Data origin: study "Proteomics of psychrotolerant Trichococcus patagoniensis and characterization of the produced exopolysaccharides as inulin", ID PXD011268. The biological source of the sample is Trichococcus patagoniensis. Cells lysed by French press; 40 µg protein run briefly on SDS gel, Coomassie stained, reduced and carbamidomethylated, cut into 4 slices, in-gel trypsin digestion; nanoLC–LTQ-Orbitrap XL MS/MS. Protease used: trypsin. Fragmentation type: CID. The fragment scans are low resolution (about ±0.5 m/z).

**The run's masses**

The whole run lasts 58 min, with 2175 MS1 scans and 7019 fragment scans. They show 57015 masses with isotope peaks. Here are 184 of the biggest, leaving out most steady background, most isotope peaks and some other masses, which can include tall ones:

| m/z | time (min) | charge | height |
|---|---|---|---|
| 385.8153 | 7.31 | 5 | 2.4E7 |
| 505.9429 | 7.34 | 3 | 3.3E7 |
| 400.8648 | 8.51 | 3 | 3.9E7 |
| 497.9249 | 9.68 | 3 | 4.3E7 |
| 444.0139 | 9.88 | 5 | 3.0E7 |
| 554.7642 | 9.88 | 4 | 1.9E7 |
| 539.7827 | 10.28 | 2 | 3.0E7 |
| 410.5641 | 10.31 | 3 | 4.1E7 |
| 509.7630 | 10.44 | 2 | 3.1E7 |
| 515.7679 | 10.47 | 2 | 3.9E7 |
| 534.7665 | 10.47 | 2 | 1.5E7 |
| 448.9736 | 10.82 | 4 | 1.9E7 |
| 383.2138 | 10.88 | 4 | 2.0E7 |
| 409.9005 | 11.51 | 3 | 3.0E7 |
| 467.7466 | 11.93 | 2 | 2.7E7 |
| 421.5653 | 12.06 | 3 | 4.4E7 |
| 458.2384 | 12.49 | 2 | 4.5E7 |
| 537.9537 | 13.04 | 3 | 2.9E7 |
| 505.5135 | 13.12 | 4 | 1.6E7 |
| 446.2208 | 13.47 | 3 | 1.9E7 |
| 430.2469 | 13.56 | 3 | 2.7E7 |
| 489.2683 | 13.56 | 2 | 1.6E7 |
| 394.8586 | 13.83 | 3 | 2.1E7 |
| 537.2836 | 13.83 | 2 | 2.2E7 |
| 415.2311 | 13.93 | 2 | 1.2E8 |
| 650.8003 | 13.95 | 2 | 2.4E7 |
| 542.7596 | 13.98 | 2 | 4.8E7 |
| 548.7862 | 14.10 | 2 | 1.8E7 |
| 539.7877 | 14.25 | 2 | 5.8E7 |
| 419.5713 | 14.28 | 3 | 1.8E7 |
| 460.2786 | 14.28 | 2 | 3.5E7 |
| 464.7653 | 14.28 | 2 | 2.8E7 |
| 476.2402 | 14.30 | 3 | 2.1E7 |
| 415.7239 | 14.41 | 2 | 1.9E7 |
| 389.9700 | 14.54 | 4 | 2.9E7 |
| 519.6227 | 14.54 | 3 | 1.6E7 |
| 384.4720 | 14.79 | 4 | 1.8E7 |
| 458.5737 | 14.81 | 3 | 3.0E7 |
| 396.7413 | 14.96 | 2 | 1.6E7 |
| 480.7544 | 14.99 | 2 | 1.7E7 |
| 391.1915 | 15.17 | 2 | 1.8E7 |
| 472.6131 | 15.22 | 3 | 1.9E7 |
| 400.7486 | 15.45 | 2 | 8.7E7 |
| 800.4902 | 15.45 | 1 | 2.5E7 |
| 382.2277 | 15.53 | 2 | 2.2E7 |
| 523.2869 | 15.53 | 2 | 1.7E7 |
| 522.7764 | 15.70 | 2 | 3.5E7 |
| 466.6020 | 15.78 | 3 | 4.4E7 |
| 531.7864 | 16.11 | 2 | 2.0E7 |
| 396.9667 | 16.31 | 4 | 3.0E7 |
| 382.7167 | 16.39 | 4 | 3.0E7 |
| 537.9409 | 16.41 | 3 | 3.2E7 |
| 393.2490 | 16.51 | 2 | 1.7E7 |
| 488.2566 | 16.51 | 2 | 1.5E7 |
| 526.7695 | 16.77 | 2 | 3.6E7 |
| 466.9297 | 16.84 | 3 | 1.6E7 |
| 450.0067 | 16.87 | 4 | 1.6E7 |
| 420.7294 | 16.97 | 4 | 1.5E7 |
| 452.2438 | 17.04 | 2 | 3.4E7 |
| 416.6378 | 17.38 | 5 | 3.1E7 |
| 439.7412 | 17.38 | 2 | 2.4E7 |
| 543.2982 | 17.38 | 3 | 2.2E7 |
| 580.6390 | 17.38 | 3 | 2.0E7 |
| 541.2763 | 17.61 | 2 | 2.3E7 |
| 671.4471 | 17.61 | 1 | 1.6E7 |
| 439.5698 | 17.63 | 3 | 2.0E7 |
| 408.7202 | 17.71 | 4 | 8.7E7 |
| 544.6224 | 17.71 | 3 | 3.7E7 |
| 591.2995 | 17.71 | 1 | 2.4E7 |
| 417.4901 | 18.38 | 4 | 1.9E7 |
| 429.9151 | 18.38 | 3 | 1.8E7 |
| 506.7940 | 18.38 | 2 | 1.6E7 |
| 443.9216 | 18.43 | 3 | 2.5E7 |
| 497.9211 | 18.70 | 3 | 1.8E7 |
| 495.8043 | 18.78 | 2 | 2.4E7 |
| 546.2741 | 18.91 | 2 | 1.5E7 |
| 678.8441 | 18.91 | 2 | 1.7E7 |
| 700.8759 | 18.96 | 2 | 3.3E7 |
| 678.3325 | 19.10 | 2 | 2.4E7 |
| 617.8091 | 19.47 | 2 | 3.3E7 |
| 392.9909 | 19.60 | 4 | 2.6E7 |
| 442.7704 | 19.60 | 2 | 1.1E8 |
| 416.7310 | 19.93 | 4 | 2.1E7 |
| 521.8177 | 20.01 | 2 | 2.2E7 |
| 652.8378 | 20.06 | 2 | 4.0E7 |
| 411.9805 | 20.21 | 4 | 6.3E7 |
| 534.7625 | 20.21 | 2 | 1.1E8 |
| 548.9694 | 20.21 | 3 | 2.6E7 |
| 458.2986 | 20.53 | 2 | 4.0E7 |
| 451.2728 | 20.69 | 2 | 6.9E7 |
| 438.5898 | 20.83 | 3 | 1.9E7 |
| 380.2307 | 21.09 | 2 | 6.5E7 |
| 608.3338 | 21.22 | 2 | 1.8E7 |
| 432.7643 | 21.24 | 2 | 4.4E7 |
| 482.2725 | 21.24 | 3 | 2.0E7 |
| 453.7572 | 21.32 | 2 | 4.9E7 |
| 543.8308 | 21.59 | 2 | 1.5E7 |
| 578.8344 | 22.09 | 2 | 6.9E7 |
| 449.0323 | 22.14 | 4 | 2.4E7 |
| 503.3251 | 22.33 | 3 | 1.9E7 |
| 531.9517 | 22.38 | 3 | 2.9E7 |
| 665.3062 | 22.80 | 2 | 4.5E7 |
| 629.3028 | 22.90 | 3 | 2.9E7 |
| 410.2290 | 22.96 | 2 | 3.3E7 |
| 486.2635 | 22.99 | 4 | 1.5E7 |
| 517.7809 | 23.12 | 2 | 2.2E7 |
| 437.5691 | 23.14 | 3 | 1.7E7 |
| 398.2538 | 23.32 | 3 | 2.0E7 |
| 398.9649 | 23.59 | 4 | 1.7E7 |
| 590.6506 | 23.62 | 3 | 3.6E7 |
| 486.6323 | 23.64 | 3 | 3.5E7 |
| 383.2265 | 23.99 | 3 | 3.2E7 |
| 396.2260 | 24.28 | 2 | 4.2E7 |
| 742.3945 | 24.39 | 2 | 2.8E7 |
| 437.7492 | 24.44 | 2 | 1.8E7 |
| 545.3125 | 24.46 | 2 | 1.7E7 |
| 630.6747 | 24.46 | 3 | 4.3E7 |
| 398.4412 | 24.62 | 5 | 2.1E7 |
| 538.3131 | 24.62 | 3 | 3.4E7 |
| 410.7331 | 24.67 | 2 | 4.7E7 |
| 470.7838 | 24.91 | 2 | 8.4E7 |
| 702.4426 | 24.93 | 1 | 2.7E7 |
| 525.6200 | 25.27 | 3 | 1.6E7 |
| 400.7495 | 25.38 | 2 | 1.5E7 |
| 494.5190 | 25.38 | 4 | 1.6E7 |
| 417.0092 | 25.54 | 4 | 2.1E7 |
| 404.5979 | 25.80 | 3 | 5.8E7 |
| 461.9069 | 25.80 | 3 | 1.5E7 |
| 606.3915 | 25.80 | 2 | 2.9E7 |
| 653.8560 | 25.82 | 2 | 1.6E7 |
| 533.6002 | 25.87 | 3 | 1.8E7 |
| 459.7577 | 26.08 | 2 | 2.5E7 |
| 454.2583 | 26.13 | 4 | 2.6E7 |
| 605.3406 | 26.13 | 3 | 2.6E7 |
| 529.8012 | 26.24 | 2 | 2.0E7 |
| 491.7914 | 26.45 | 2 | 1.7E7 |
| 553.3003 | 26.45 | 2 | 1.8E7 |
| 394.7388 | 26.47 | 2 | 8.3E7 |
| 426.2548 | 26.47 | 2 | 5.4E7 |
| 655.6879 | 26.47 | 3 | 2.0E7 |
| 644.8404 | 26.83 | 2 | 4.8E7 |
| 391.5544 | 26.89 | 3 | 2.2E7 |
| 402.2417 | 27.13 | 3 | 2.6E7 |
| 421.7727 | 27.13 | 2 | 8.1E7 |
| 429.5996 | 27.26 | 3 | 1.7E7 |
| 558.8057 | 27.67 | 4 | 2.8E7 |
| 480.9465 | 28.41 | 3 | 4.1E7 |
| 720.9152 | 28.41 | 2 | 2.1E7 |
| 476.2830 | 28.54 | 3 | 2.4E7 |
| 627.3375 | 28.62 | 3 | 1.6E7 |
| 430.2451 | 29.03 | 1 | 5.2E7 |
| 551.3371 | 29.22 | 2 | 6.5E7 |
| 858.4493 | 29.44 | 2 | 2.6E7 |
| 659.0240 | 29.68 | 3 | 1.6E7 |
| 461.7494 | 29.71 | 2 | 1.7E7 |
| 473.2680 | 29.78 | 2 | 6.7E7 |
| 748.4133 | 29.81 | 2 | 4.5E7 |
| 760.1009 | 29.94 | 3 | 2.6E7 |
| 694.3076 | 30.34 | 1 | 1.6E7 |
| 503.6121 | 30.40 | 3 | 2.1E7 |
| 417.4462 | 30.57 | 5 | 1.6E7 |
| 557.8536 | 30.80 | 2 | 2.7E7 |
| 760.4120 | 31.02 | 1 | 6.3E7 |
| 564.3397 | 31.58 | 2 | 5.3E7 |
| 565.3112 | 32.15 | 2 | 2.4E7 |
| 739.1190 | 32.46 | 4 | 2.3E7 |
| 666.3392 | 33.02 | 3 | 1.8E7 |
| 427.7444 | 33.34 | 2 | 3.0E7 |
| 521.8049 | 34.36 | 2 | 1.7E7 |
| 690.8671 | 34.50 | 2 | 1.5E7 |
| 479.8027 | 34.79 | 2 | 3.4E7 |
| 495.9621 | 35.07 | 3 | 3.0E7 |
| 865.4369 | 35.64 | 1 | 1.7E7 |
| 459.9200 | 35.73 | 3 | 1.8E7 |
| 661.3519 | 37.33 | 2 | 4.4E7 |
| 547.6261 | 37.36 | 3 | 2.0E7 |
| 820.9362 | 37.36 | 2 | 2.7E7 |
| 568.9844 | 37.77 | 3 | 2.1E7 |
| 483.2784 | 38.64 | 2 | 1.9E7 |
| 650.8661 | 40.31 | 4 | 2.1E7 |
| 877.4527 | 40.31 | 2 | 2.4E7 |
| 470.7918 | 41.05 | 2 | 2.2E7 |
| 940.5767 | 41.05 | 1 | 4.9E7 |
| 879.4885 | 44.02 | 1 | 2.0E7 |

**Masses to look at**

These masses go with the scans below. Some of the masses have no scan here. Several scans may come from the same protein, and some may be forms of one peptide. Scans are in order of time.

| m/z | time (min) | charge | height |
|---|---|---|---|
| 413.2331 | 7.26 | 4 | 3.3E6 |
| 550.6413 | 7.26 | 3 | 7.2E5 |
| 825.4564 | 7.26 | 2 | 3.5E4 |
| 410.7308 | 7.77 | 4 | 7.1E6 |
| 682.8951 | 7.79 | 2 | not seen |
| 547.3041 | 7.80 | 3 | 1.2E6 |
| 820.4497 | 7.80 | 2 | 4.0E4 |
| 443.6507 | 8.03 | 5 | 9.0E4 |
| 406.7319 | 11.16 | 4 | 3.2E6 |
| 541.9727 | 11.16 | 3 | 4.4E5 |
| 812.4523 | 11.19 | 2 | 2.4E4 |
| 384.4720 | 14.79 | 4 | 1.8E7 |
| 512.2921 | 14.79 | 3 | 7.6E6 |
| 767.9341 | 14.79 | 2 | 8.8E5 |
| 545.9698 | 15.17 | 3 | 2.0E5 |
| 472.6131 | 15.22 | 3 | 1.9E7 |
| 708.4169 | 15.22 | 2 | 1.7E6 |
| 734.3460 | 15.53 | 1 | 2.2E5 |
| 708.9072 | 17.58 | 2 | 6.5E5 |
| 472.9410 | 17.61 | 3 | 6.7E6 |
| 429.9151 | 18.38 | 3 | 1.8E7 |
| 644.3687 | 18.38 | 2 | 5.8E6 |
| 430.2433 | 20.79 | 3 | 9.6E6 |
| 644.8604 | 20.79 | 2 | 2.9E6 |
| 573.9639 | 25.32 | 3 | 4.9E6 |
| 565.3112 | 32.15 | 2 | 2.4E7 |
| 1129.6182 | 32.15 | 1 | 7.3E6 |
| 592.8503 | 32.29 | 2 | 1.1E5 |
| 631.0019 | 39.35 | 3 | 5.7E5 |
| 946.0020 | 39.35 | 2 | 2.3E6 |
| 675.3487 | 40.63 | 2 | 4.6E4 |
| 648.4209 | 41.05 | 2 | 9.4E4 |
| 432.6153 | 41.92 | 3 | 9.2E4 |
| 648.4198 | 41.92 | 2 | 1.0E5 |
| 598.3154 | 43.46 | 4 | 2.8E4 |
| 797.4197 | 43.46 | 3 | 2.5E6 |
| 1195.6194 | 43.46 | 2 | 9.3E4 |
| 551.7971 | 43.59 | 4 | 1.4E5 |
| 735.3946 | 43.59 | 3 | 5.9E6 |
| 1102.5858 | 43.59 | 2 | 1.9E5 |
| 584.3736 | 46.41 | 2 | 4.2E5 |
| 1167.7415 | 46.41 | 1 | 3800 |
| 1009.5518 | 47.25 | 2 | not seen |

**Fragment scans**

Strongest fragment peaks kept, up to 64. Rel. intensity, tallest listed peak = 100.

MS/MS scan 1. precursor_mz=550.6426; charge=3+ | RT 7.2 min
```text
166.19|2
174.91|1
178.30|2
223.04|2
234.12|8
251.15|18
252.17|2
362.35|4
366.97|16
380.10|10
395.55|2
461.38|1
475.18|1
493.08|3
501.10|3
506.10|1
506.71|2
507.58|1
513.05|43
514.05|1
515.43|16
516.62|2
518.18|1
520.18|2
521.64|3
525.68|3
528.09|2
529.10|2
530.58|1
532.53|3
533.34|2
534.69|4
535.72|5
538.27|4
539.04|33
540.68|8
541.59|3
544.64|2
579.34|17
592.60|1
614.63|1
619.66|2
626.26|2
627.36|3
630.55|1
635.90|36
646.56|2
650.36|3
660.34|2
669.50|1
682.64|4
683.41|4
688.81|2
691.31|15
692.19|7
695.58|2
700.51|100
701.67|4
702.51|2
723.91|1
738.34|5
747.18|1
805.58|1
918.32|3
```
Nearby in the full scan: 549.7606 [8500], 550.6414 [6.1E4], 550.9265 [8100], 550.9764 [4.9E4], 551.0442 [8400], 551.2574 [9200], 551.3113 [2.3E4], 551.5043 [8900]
Ranking:
- LHELKPAEGSRKER: 0.99
From: Large ribosomal subunit protein uL15 (rplO, A0A2T5IP64)
What each peak is: y12++ 700.51, y13+++ 513.05, y11++ 635.90, b2 251.15, y10++ 579.34, y9++ 515.43, y6++ 366.97, y12-H2O++ 691.31, b3 380.10, b13++ 738.34, b8 918.32, b4 493.08

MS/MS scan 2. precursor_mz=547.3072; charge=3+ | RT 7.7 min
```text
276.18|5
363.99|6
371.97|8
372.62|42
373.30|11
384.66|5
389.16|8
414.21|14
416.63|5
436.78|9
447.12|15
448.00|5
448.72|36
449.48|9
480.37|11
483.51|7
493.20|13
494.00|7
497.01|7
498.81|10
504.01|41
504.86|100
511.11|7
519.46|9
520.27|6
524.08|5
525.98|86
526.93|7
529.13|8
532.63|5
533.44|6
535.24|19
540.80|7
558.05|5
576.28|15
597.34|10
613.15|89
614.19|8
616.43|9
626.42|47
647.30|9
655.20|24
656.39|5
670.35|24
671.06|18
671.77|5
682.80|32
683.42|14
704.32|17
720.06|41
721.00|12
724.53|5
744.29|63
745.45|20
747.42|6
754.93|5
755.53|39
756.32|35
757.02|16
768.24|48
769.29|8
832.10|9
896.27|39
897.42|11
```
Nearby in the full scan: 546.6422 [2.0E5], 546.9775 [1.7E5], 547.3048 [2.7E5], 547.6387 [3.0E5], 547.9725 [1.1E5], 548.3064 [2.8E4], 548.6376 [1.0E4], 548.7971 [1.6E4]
Ranking:
- M(ox)KLHELKPAEGSRK: 0.99
From: Large ribosomal subunit protein uL15 (rplO, A0A2T5IP64)
What each peak is: y7 744.29, b6 768.24, y11++ 626.42, y7++ 372.62, b7 896.27, b7++ 448.72, y12++ 682.80, b5 655.20, y7 isotope 745.45, y5 576.28, y4 447.12, y9++ 493.20, b7 isotope 897.42, b10++ 597.34, y8++ 436.78, y6 647.30, b6 isotope 769.29, b3 389.16, y4 isotope 448.00, b6++ 384.66, b9++ 532.63, b5 isotope 656.39

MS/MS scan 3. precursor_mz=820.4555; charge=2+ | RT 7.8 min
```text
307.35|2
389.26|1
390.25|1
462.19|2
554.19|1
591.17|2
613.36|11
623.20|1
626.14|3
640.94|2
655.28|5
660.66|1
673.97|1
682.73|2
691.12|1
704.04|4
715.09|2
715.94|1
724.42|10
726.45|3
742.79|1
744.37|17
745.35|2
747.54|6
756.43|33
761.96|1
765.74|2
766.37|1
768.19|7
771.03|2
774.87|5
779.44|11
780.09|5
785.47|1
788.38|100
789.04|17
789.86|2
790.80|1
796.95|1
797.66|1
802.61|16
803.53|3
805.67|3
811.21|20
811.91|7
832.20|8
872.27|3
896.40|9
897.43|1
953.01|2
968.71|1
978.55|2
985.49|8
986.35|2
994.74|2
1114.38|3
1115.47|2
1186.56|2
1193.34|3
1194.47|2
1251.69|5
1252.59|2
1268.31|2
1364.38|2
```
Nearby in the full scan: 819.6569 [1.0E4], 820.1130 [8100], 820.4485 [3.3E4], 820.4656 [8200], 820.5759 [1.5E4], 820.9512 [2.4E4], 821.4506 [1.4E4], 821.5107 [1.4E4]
Same neutral mass as scan 2, in a different charge state and at about the same time. Shared peaks include scan 2's b5, b6, b7, y7 and y12++.
Ranking:
- M(ox)KLHELKPAEGSRK: 0.99
From: Large ribosomal subunit protein uL15 (rplO, A0A2T5IP64)
What each peak is: p-H2O++ 811.21, y7 744.37, b7 896.40, y9 985.49, b6 768.19, b5 655.28, y11 1251.69, y8 872.27, y7-H2O 726.45, y10 1114.38, y7 isotope 745.35, y12++ 682.73, y9 isotope 986.35, y10 isotope 1115.47, y11 isotope 1252.59, b7 isotope 897.43

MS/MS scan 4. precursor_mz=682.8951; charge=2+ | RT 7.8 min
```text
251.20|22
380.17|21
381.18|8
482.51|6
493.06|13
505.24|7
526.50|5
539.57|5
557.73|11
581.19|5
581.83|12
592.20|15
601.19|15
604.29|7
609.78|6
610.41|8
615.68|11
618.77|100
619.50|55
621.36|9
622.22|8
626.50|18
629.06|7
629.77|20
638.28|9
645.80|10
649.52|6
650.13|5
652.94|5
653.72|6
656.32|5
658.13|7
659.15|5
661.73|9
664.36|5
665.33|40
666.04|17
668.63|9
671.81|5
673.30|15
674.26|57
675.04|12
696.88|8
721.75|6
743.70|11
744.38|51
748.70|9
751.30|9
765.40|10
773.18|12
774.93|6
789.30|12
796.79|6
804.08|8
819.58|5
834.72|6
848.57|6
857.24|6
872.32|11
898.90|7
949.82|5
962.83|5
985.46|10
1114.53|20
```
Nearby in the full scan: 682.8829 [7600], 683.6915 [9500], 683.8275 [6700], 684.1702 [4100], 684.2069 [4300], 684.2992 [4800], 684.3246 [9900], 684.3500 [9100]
Against scan 1, this peptide measures about 285.13 Da lighter. Shared peaks include scan 1's b2, b3 and b4. Moved by the same mass, divided by the ion's charge: scan 1's y12++ to 557.73 (y10++ here).
Ranking:
- LHELKPAEGSRK: 0.98
From: Large ribosomal subunit protein uL15 (rplO, A0A2T5IP64)
What each peak is: p-H2O++ 674.26, y7 744.38, b2 251.20, b3 380.17, y10 1114.53, y11++ 626.50, b4 493.06, b7 789.30, y8 872.32, y10++ 557.73, y9 985.46, b5 621.36, b5-NH3 604.29

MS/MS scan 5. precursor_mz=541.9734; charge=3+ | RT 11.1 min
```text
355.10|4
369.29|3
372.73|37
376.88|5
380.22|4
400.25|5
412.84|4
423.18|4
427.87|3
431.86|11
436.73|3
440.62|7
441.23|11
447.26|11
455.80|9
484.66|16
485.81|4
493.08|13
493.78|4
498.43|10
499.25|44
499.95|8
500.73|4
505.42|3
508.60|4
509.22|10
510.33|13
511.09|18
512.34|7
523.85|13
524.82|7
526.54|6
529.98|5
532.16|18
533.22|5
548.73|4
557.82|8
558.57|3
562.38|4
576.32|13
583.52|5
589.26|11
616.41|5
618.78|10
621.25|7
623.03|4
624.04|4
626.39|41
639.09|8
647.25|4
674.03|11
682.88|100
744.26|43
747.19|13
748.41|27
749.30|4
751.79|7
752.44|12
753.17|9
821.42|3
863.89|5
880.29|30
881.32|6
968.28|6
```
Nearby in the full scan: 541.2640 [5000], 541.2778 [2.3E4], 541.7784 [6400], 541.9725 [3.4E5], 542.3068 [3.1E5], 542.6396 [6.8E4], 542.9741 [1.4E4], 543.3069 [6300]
Compared with scan 3, the neutral mass is about 16.00 Da lighter. Recurring here: scan 3's y7 and y12++. Moved by the same mass: that scan's b6 to 752.44, b7 to 880.29.
Ranking:
- MKLHELKPAEGSRK: 0.99
From: Large ribosomal subunit protein uL15 (rplO, A0A2T5IP64)
What each peak is: y12++ 682.88, y7 744.26, y11++ 626.39, y7++ 372.73, b7 880.29, y5 576.32, y13++ 747.19, b4 510.33, b6 752.44, y4 447.26, y12-H2O++ 674.03, b7++ or b12+++ 441.23, b10++ 589.26, b7-H2O++ 431.86, y13+++ 498.43, y12+++ 455.80, y10++ 557.82, b7 isotope 881.32, y6 647.25, y8++ 436.73

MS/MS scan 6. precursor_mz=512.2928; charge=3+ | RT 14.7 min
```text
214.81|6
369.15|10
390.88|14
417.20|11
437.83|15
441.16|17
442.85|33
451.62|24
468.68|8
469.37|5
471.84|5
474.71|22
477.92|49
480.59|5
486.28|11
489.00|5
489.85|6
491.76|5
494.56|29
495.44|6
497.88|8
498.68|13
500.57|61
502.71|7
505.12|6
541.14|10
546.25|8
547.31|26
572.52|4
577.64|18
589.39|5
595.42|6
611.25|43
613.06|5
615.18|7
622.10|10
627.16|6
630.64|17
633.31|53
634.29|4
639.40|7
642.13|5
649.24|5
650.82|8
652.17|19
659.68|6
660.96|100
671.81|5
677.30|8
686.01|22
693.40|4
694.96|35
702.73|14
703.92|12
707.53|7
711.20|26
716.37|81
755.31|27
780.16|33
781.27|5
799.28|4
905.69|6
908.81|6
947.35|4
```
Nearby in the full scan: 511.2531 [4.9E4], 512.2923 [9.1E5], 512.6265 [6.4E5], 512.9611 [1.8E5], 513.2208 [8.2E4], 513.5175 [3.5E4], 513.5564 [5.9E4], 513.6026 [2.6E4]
Ranking:
- LTVKANKFSEAAQK: 0.99
From: Large ribosomal subunit protein uL15 (rplO, A0A2T5IP64)
What each peak is: y12++ 660.96, y6 633.31, y11++ 611.25, b13++ 694.96, b8-H2O++ 442.85, y7 780.16, b7 755.31, y10++ 547.31, y13++ 711.20, b8++ 451.62, y13+++ 474.71, b13-H2O++ 686.01, y12+++ 441.16, b12++ 630.64, y7++ 390.88, b9-H2O++ 486.28, y4 417.20, b7-H2O++ 369.15, y5 546.25, y6-H2O 615.18, b6 627.16, b11++ 595.42, y7 isotope 781.27, y6 isotope 634.29

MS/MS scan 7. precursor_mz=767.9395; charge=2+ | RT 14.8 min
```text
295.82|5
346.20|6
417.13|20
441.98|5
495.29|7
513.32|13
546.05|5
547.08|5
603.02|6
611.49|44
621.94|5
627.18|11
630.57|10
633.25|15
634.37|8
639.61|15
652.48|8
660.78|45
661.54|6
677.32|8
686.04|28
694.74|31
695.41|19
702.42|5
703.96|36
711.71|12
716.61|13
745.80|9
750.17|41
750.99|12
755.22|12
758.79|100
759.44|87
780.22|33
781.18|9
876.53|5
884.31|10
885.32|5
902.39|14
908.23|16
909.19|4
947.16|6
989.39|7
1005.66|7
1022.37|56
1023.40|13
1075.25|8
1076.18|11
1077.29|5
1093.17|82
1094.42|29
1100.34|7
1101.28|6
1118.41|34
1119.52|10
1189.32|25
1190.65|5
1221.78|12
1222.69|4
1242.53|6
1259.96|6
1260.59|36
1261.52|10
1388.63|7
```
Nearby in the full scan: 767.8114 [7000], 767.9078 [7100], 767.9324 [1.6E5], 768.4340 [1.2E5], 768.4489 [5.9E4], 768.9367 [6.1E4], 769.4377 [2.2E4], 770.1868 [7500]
Same neutral mass as scan 6, at another charge and at about the same time. The peaks in common include that scan's b7, b13++, y4, y5, y6, y7, y11++ and y12++.
Ranking:
- LTVKANKFSEAAQK: 0.99
From: Large ribosomal subunit protein uL15 (rplO, A0A2T5IP64)
What each peak is: p-H2O++ 758.79, y10 1093.17, y9 1022.37, y12++ 660.78, y11++ 611.49, b12 1260.59, b10 1118.41, y7 780.22, b13++ 694.74, b11 1189.32, y4 417.13, y8 908.23, y6 633.25, b8 902.39, y9 isotope 1023.40, b5 513.32, b7 755.22, y13++ 711.71, b6 627.18, b8-H2O 884.31, b12 isotope 1261.52, b10 isotope 1119.52, y7 isotope 781.18, y6 isotope 634.37, b13 1388.63, b9 989.39, b10-H2O 1100.34, y3 346.20, b10-H2O isotope 1101.28, b12-H2O 1242.53, b4 441.98, y13-H2O++ 702.42, y5 546.05, y8 isotope 909.19

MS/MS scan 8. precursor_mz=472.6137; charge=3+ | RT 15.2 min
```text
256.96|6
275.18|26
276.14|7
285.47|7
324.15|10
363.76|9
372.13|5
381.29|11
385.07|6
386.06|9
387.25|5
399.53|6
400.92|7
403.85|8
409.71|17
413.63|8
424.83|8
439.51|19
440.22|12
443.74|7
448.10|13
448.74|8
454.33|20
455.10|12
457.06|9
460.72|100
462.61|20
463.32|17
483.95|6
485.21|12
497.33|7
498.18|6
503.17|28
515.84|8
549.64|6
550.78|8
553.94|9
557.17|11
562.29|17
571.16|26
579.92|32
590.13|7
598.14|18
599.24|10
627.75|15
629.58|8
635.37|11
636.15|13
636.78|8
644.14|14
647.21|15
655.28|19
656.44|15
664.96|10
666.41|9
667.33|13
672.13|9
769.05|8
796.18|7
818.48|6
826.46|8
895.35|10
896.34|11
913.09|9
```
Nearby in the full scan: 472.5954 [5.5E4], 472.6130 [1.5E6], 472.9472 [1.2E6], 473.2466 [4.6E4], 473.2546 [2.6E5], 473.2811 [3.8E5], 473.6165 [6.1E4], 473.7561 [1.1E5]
Ranking:
- SGIKVLGNGSVEKK: 0.99
From: Large ribosomal subunit protein uL15 (rplO, A0A2T5IP64)
What each peak is: y11++ 579.92, y4 503.17, y2 275.18, b12++ 571.16, b7 655.28, y8++ 409.71, b12-H2O++ 562.29, y6 647.21, b10-H2O++ 448.10, b5 485.21, b13++ 635.37, y7++ 381.29, y6++ 324.15, b10-H2O 895.35, y13++ 664.96, b4 or y3-H2O 386.06, y10++ 515.84, b9 826.46, b9++ 413.63, y5 590.13, b8++ 385.07, y7-H2O++ 372.13

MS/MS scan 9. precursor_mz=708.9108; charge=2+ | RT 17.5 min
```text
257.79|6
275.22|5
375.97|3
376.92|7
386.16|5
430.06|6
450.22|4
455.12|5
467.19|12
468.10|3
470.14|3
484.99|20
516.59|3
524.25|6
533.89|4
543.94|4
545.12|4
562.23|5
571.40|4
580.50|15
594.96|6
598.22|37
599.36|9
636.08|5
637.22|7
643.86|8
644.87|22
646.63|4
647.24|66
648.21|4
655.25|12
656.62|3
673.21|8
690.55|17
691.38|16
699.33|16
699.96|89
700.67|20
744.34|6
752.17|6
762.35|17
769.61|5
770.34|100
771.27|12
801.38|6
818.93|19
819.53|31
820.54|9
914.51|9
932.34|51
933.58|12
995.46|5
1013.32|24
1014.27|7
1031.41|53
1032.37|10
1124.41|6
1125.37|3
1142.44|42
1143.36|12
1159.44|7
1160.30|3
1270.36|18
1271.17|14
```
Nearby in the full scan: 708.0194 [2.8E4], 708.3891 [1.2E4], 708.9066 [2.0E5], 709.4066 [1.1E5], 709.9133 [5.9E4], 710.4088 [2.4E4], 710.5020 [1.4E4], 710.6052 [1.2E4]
Relative to scan 8, the neutral mass is about 0.99 Da heavier. Shared peaks include scan 8's b5, b7, y2 and y6.
Ranking:
- SGIKVLGN(deam)GSVEKK: 0.98
From: Large ribosomal subunit protein uL15 (rplO, A0A2T5IP64)
What each peak is: b8 770.34, p-H2O++ 699.96, y6 647.24, y10 1031.41, y9 932.34, b12 1142.44, b6 598.22, y8 819.53, b11 1013.32, p-NH3++ 700.67, b5 484.99, b13 1270.36, y7 762.35, b13 isotope 1271.17, b7 655.25, b12 isotope 1143.36, b5-H2O 467.19, b8 isotope 771.27, y10 isotope 1032.37, b6 isotope 599.36, b10 914.51, y8 isotope 820.54, b11 isotope 1014.27, y11 1159.44, b7-H2O 637.22, y7-H2O 744.34, b12-H2O 1124.41, y8-H2O 801.38, b8-H2O 752.17, y2 275.22, b11-H2O 995.46, y6 isotope 648.21, y11 isotope 1160.30

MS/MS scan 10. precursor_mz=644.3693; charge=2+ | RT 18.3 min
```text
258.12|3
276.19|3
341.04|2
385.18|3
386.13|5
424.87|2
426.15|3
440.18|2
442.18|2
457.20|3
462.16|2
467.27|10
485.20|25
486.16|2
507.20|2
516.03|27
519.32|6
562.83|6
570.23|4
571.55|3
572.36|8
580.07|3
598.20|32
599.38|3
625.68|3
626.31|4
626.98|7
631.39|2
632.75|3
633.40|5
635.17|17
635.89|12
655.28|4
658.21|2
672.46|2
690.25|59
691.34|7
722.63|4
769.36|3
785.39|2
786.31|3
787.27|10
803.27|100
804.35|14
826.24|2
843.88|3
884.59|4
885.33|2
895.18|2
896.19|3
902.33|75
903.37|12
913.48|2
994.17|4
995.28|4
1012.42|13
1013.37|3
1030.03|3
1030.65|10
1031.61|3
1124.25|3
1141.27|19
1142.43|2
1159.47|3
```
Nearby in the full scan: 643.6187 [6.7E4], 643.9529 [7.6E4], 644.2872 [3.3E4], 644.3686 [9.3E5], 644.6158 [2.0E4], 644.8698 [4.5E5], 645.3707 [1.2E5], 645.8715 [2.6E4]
Against scan 8, this peptide measures about 128.10 Da lighter. Recurring here: scan 8's b5 and b7. Moved by the same mass, divided by the ion's charge: scan 8's y5 to 462.16 (y4 here), y11++ to 516.03 (y10++ here).
Ranking:
- SGIKVLGNGSVEK: 0.99
From: Large ribosomal subunit protein uL15 (rplO, A0A2T5IP64)
What each peak is: y8 803.27, y9 902.33, y7 690.25, b6 598.20, y10++ 516.03, b5 485.20, p-H2O++ 635.17, y8 isotope 804.35, b11 1012.42, y9 isotope 903.37, y10 1030.65, b5-H2O 467.27, y11++ 572.36, y7 isotope 691.34, b4 386.13, a6 570.23, b7 655.28, b6 isotope 599.38, y8-NH3 786.31, y10 isotope 1031.61, a5 457.20, b8 769.36, b10 913.48, b5 isotope 486.16, y4 462.16, y8-H2O 785.39

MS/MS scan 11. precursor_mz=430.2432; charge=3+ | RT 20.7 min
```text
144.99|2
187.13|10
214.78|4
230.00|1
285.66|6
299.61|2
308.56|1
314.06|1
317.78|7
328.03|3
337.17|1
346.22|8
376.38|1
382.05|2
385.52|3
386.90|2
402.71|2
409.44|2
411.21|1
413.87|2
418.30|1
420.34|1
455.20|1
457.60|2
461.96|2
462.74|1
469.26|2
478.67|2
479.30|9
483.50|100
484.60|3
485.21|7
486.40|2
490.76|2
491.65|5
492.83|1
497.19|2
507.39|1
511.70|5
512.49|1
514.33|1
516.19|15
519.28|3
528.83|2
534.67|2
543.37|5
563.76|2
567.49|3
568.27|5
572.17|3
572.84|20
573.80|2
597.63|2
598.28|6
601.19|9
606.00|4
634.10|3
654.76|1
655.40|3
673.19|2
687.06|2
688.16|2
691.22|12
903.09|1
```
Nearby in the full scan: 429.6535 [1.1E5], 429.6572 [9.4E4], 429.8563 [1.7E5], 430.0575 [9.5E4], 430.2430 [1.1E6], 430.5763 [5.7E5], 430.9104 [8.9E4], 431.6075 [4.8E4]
Compared with scan 10, the neutral mass is about 0.98 Da heavier. Shared peaks include scan 10's b5, b6, b7, y10++ and y11++.
Ranking:
- SGIKVLGN(deam)GSVEK: 0.98
From: Large ribosomal subunit protein uL15 (rplO, A0A2T5IP64)
What each peak is: y11++ 572.84, y10++ 516.19, y7 691.22, y12++ 601.19, y7++ 346.22, b5 485.21, y6++ 317.78, b6 598.28, y6 634.10, b7 655.40, y5 519.28, b7++ 328.03, b6++ 299.61, b5 isotope 486.40

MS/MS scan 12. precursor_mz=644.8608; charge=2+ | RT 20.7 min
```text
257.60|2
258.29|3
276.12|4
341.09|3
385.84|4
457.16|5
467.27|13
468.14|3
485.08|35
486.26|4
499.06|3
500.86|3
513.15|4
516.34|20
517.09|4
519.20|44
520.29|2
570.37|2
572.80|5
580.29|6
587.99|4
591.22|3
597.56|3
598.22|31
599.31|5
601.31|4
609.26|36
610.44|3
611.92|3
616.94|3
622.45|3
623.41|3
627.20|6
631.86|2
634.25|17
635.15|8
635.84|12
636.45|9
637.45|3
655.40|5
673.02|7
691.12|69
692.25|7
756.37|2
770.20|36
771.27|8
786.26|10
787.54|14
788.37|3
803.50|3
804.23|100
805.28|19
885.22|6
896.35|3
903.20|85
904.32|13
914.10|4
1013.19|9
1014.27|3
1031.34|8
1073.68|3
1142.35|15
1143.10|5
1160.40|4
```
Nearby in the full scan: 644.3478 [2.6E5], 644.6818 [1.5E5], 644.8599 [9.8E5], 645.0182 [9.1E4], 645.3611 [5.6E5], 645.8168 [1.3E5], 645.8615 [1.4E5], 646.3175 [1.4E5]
Same neutral mass as scan 11, at another charge and at about the same time. Shared peaks include scan 11's b5, b6, y5, y6, y7 and y10++.
Ranking:
- SGIKVLGN(deam)GSVEK: 0.99
From: Large ribosomal subunit protein uL15 (rplO, A0A2T5IP64)
What each peak is: y8 804.23, y9 903.20, y7 691.12, y5 519.20, b8 770.20, b5 485.08, b6 598.22, y10++ 516.34, y8 isotope 805.28, y6 634.25, b12 1142.35, y9 isotope 904.32, p-H2O++ 635.84, y8-H2O 786.26, p-NH3++ 636.45, y10 1031.34, y6 isotope 635.15, b8 isotope 771.27, y7 isotope 692.25, y7-H2O 673.02, y9-H2O 885.22, a7 627.20, a5 457.16, b6 isotope 599.31, b5 isotope 486.26, b10-H2O 896.35, y5 isotope 520.29

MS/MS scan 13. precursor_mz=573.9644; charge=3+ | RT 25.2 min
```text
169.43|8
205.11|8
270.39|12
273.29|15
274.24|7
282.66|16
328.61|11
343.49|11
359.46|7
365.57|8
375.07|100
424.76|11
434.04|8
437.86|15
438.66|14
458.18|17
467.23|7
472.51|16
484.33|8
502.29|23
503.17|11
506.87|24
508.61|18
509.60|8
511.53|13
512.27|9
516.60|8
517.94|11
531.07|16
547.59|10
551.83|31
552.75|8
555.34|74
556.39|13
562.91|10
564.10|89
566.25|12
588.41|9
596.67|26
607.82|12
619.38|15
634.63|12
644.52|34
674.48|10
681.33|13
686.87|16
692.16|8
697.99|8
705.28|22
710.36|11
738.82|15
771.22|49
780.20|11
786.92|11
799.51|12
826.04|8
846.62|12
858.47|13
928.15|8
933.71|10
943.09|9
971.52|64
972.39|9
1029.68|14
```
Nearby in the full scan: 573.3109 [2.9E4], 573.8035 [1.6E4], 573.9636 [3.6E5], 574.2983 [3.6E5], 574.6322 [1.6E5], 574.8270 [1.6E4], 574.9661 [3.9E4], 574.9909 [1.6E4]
Ranking:
- GTTSHAYQPFVALAEK: 0.30
From: Alpha-galactosidase (C8U37_11180, A0A2T5IJJ7), if the peptide is right
What each peak is: b6 555.34, b9++ 472.51, y8++ 437.86, b6 isotope 556.39, b5 484.33, b5-NH3 467.23

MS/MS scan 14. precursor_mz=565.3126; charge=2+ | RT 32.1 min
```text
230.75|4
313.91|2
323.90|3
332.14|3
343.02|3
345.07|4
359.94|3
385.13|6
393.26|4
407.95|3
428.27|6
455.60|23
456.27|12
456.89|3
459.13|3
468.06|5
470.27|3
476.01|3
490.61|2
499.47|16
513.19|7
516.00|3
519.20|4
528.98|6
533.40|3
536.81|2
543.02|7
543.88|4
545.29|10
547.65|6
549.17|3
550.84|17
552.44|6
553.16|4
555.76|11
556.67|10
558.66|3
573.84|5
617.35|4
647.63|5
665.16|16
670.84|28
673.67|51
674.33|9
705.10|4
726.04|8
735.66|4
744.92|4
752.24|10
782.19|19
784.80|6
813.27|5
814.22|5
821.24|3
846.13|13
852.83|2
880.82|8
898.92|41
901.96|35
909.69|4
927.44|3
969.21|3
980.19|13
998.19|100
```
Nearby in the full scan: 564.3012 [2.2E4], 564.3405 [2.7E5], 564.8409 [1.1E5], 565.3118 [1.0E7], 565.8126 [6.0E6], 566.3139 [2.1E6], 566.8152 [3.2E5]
Ranking:
- AIEAAGGTVEVI: 0.99
From: Large ribosomal subunit protein uL15 (rplO, A0A2T5IP64)
What each peak is: b11 998.19, b5 456.27, b9-H2O 752.24, y7 674.33, b6 513.19, a5 428.27, b4 385.13, y6 617.35, y10-H2O 927.44, y4 459.13

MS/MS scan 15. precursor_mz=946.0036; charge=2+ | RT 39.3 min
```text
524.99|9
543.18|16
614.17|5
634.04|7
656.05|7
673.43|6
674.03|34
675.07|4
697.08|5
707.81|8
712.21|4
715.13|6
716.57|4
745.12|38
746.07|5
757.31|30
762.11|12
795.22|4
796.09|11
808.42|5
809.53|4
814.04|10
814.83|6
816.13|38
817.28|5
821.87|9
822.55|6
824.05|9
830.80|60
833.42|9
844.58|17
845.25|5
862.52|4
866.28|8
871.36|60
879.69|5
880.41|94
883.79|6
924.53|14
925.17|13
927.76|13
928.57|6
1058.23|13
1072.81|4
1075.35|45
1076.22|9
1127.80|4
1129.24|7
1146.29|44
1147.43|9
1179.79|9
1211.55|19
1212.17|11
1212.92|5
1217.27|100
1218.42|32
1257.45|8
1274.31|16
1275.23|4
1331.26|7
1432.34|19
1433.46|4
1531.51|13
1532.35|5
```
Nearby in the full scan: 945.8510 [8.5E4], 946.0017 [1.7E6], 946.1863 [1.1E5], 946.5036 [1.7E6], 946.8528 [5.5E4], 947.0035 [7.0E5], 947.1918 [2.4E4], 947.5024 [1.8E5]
Against scan 14, this peptide measures about 761.38 Da heavier. Shared peaks include scan 14's y7. Moved by the same mass: scan 14's b4 to 1146.29 (b11 here), b5 to 1217.27 (b12 here), b6 to 1274.31 (b13 here).
Ranking:
- FSEAAQKAIEAAGGTVEVI: 0.99
From: Large ribosomal subunit protein uL15 (rplO, A0A2T5IP64)
What each peak is: b12 1217.27, b18++ 880.41, b17++ 830.80, b10 1075.35, b11 1146.29, y9 816.13, y8 745.12, y7 674.03, b12 isotope 1218.42, b15 1432.34, b13 1274.31, b16 1531.51, y11 or b10-NH3 1058.23, b7 762.11, b11 isotope 1147.43, b10 isotope 1076.22, y13 1257.45, y7-H2O 656.05, b14 1331.26, b6 634.04, b16 isotope 1532.35, y9 isotope 817.28, y8 isotope 746.07, y7 isotope 675.07, b15++ 716.57, b13 isotope 1275.23, b15 isotope 1433.46

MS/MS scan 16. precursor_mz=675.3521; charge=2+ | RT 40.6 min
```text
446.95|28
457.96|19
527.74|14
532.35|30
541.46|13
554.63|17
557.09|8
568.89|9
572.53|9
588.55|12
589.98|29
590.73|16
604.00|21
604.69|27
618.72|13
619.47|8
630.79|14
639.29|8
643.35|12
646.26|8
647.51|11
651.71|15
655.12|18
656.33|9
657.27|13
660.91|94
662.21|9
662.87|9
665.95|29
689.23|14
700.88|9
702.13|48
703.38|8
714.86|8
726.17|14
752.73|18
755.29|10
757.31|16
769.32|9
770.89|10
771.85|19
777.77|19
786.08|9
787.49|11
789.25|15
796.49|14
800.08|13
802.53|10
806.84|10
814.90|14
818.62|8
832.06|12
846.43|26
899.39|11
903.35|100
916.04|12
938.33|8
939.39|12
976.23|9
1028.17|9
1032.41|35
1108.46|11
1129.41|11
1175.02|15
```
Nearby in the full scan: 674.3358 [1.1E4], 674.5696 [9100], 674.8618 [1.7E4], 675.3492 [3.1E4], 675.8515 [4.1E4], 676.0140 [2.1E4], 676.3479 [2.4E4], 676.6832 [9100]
Ranking:
- LGFEGGQT(fo)PLFR: 0.90
From: Large ribosomal subunit protein uL15 (rplO, A0A2T5IP64)
What each peak is: y8 903.35, y9 1032.41, y4 532.35, b4 446.95, y7 846.43, y6 789.25, b7 689.23, y11++ 618.72

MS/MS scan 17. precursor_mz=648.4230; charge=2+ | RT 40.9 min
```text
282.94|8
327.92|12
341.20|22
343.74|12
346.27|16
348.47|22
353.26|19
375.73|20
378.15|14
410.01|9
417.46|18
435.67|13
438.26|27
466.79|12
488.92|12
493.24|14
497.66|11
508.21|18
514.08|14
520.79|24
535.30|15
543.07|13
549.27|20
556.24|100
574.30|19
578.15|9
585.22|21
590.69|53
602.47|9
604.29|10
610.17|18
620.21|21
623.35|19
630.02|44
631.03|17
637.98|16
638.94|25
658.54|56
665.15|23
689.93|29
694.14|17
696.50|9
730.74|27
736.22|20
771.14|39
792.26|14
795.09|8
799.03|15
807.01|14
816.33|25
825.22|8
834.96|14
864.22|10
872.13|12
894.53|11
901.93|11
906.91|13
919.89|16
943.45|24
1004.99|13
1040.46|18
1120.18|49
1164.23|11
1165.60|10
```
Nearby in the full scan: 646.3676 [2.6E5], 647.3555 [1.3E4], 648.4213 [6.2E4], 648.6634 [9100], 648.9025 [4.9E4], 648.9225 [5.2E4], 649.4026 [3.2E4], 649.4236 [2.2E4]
Ranking:
- LAAPLDLLITKK: 0.95
From: Putative phosphoribosyltransferase (C8U37_1052, A0A2T5IMQ7)
What each peak is: y10++ 556.24, a5 438.26, y8 943.45, y9++ 520.79, b4 353.26, y5 602.47

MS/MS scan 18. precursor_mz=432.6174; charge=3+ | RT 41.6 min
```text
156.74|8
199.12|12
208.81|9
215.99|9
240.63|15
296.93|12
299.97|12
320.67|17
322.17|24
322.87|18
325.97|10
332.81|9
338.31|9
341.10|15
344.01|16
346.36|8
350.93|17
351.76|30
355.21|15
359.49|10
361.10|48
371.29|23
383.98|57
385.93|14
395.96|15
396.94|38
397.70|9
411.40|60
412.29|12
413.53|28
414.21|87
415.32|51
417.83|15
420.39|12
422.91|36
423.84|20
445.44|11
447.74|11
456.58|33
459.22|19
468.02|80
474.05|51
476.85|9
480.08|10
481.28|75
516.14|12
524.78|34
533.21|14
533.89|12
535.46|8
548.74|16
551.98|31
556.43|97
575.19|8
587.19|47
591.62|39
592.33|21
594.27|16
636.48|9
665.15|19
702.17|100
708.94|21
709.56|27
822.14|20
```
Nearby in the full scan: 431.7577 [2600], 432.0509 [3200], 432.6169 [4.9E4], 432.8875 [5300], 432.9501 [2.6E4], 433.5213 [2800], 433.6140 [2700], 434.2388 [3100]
Ranking:
- KLAAPLDLLITK: 0.99
From: Putative phosphoribosyltransferase (C8U37_1052, A0A2T5IMQ7)
What each peak is: y6 702.17, b9++ 468.02, b5 481.28, b8++ 411.40, b4 383.98, y4 474.05, y3 361.10, y5 587.19, b10++ 524.78, y8++ 456.58, y6++ 351.76, b8 822.14, b6 594.27, y3-NH3 344.01, b7++ 355.21, b11++ or y11-H2O++ 575.19

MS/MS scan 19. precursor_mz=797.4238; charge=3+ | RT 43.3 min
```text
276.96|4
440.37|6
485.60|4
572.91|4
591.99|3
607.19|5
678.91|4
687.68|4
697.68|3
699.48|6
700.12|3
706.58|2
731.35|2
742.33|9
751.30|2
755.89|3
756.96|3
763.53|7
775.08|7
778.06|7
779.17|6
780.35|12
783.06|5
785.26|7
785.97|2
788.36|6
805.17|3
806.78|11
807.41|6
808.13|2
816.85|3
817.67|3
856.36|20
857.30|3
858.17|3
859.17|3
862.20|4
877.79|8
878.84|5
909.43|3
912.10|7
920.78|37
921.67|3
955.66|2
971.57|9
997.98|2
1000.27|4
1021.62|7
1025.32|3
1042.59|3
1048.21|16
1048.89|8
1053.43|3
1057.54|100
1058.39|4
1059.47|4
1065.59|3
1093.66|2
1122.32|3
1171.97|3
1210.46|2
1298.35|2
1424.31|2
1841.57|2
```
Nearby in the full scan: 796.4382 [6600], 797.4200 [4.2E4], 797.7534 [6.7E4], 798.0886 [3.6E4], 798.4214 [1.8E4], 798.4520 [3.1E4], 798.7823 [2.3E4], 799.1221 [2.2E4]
Ranking:
- FEDGTEVTPALLVETGIVKDEK: 0.90
From: Large ribosomal subunit protein uL15 (rplO, A0A2T5IP64)
What each peak is: y20++ 1057.54, y17++ 920.78, y16++ 856.36, y20-H2O++ 1048.21, y15++ 806.78, b14-H2O++ or y21-H2O+++ 742.33, y18++ 971.57, b17-H2O++ 877.79, b7 778.06, y7 788.36, b6 678.91, b2 276.96, b14++ 751.30, y6 731.35

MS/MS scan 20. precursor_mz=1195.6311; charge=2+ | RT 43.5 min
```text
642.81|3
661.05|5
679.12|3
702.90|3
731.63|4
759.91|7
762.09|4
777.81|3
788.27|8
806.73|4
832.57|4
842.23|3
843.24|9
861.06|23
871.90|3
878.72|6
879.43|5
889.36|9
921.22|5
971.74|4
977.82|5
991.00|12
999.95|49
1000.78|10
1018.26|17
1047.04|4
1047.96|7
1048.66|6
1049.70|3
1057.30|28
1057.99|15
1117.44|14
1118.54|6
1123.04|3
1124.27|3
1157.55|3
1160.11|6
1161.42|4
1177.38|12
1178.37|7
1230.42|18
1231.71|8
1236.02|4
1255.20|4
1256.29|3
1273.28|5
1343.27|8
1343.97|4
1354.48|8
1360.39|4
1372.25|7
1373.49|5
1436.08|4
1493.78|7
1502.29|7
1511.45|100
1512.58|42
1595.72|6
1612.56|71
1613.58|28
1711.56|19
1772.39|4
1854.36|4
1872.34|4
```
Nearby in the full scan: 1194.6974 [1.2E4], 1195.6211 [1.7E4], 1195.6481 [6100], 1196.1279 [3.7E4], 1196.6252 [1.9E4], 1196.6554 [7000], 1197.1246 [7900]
The same neutral mass as scan 19, in a different charge state and at about the same time. The peaks in common include that scan's b6, y7, y15++ and y20++.
Ranking:
- FEDGTEVTPALLVETGIVKDEK: 0.99
From: Large ribosomal subunit protein uL15 (rplO, A0A2T5IP64)
What each peak is: y14 1511.45, y15 1612.56, y19++ 999.95, y14 isotope 1512.58, y15 isotope 1613.58, y20++ 1057.30, b8-H2O 861.06, y16 1711.56, y11 1230.42, y9 1018.26, y10 1117.44, y19-H2O++ 991.00, y8 889.36, y7 788.27, b13-H2O 1354.48, y15-NH3 1595.72, b11 1160.11, y10 isotope 1118.54, b12 1273.28, b6-H2O 661.05, b10 1047.04, y15++ 806.73, b6 679.12

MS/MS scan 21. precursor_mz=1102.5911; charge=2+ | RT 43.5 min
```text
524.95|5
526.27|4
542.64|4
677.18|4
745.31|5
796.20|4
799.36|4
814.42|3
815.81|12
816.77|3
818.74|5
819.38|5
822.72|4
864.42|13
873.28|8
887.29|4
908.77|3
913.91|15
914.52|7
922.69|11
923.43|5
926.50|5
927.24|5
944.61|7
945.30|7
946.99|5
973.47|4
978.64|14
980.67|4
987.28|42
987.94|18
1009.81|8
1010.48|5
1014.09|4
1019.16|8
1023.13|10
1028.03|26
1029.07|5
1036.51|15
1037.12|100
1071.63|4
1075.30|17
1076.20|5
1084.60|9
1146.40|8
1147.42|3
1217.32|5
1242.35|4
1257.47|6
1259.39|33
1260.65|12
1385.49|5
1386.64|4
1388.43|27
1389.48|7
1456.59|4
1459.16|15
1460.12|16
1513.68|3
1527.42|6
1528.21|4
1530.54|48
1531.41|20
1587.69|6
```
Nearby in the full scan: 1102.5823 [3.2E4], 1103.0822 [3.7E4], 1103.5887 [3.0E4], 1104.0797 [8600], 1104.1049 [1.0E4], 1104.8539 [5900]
Against scan 15, this peptide measures about 313.17 Da heavier. Shared peaks include scan 15's y8 and y13. Moved by the same mass, divided by the ion's charge: that scan's b7 to 1075.30 (b10 here), b10 to 1388.43 (b13 here), b12 to 1530.54 (b15 here), b13 to 1587.69 (b16 here), b15++ to 873.28 (b18++ here).
Ranking:
- ANKFSEAAQKAIEAAGGTVEVI: 0.99
From: Large ribosomal subunit protein uL15 (rplO, A0A2T5IP64)
What each peak is: b21++ 1037.12, b15 1530.54, b20++ 987.28, b12 1259.39, b13 1388.43, b15 isotope 1531.41, b10 1075.30, b19-H2O++ 913.91, b19++ 922.69, b18++ 873.28, b11 1146.40, y20++ 1009.81, y10 945.30, b13 isotope 1389.48, b16 1587.69, y13 1257.47, y14 1385.49, b10 isotope 1076.20, y10-H2O 927.24, y8 745.31, y14 isotope 1386.64, b12-NH3 1242.35, y15 1456.59, b6 677.18, b15-NH3 1513.68, b11 isotope 1147.42

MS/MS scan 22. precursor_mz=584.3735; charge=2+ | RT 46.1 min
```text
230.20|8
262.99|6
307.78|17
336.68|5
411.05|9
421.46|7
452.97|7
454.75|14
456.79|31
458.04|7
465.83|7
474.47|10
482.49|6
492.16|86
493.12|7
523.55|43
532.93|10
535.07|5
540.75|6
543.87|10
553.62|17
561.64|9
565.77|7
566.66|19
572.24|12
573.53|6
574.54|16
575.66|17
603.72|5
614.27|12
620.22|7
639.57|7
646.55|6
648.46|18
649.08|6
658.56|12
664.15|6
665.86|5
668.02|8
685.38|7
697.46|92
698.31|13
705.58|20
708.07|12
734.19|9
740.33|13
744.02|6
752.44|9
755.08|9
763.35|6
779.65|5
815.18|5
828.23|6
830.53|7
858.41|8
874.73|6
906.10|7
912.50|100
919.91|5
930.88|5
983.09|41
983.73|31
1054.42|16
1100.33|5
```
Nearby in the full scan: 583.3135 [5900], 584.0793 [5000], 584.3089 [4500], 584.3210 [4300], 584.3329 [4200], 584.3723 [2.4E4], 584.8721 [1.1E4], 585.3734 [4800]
Compared with scan 17, the neutral mass is about 128.10 Da lighter. Shifted by that mass, divided by the ion's charge: that scan's y5 to 474.47 (y4 here), y9++ to 456.79 (y8++ here), y10++ to 492.16 (y9++ here).
Ranking:
- LAAPLDLLITK: 0.98
From: Putative phosphoribosyltransferase (C8U37_1052, A0A2T5IMQ7)
What each peak is: y8 912.50, y9++ 492.16, y8++ 456.79, y9 983.73, p-H2O++ 575.66, y10 1054.42, y4 474.47, y2-H2O 230.20, y6-NH3 685.38

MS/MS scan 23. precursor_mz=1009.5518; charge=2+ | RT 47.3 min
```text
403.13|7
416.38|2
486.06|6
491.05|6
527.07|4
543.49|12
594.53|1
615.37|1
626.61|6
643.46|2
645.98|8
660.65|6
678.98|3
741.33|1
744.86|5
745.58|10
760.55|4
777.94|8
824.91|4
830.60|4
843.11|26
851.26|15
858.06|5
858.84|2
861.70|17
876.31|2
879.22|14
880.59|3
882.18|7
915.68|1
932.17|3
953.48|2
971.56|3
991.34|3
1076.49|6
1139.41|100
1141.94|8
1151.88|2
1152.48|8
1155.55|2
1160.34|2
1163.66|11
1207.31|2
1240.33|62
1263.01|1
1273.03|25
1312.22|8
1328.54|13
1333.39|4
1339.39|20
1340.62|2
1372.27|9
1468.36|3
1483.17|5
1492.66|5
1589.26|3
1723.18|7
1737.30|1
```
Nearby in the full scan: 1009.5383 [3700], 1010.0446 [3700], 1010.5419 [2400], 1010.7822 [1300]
Relative to scan 20, this peptide measures about 372.16 Da lighter. The peaks in common include that scan's b6 and b11. Moved by the same mass: scan 20's y9 to 645.98 (y6 here), y11 to 858.06 (y8 here), y14 to 1139.41 (y11 here), y15 to 1240.33 (y12 here), y16 to 1339.39 (y13 here).
Ranking:
- FEDGTEVTPALLVETGIVK: 0.99
From: Large ribosomal subunit protein uL15 (rplO, A0A2T5IP64)
What each peak is: y11 1139.41, y12 1240.33, y13 1339.39, a8 851.26, b8 879.22, b13 1372.27, y6 645.98, b7 777.94, y9++ 486.06, y8 858.06, y14 1468.36, b6 678.98, b11 1160.34

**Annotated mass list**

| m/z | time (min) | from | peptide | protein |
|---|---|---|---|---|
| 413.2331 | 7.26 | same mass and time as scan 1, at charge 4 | LHELKPAEGSRKER | rplO |
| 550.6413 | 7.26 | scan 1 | LHELKPAEGSRKER | rplO |
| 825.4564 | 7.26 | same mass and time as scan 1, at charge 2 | LHELKPAEGSRKER | rplO |
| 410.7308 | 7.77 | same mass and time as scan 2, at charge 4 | M(ox)KLHELKPAEGSRK | rplO |
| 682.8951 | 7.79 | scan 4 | LHELKPAEGSRK | rplO |
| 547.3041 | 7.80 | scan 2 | M(ox)KLHELKPAEGSRK | rplO |
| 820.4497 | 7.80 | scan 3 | M(ox)KLHELKPAEGSRK | rplO |
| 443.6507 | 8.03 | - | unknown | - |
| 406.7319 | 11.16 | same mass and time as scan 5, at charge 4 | MKLHELKPAEGSRK | rplO |
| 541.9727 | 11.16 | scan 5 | MKLHELKPAEGSRK | rplO |
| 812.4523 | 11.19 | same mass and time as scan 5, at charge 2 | MKLHELKPAEGSRK | rplO |
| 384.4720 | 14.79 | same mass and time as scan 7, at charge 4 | LTVKANKFSEAAQK | rplO |
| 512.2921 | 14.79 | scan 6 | LTVKANKFSEAAQK | rplO |
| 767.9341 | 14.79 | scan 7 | LTVKANKFSEAAQK | rplO |
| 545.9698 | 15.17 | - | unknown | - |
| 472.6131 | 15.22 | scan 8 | SGIKVLGNGSVEKK | rplO |
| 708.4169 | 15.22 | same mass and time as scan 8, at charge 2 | SGIKVLGNGSVEKK | rplO |
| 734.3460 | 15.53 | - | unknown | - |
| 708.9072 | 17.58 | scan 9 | SGIKVLGN(deam)GSVEKK | rplO |
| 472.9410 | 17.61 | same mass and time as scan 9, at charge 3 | SGIKVLGN(deam)GSVEKK | rplO |
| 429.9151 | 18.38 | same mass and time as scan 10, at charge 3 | SGIKVLGNGSVEK | rplO |
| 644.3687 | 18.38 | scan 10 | SGIKVLGNGSVEK | rplO |
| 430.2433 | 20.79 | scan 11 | SGIKVLGN(deam)GSVEK | rplO |
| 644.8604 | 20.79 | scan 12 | SGIKVLGN(deam)GSVEK | rplO |
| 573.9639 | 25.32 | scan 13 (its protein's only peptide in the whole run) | GTTSHAYQPFVALAEK (only a guess) | Alpha-galactosidase (A0A2T5IJJ7), if the peptide is right (rests on one peptide) |
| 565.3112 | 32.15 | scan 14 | AIEAAGGTVEVI | rplO |
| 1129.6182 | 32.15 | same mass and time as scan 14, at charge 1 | AIEAAGGTVEVI | rplO |
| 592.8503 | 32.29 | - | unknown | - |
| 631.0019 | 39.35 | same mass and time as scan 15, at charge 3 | FSEAAQKAIEAAGGTVEVI | rplO |
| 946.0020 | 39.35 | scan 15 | FSEAAQKAIEAAGGTVEVI | rplO |
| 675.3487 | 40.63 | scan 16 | LGFEGGQT(fo)PLFR | rplO |
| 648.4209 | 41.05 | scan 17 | LAAPLDLLITKK | Putative phosphoribosyltransferase (A0A2T5IMQ7) |
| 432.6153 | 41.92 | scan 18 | KLAAPLDLLITK | Putative phosphoribosyltransferase (A0A2T5IMQ7) |
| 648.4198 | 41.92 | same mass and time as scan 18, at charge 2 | KLAAPLDLLITK | Putative phosphoribosyltransferase (A0A2T5IMQ7) |
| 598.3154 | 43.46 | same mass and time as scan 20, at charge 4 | FEDGTEVTPALLVETGIVKDEK | rplO |
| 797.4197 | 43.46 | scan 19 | FEDGTEVTPALLVETGIVKDEK | rplO |
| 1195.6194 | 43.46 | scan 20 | FEDGTEVTPALLVETGIVKDEK | rplO |
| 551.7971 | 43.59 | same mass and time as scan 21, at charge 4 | ANKFSEAAQKAIEAAGGTVEVI | rplO |
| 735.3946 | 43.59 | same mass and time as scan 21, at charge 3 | ANKFSEAAQKAIEAAGGTVEVI | rplO |
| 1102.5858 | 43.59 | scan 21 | ANKFSEAAQKAIEAAGGTVEVI | rplO |
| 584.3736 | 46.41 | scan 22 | LAAPLDLLITK | Putative phosphoribosyltransferase (A0A2T5IMQ7) |
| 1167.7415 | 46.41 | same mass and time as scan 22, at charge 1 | LAAPLDLLITK | Putative phosphoribosyltransferase (A0A2T5IMQ7) |
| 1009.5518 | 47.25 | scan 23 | FEDGTEVTPALLVETGIVK | rplO |

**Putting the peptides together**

- Scans 1, 2, 3, 4, 5, 6, 7, 8, 9, 10, 11, 12, 14, 15, 16, 19, 20, 21 and 23: 12 peptides of Large ribosomal subunit protein uL15 (rplO, A0A2T5IP64). These scans cover residues 1-16, 48-59 and 85-146 of its 146 residues.
- Scans 17, 18 and 22: 3 peptides of Putative phosphoribosyltransferase (C8U37_1052, A0A2T5IMQ7). These scans cover residues 44-56 of its 217 residues.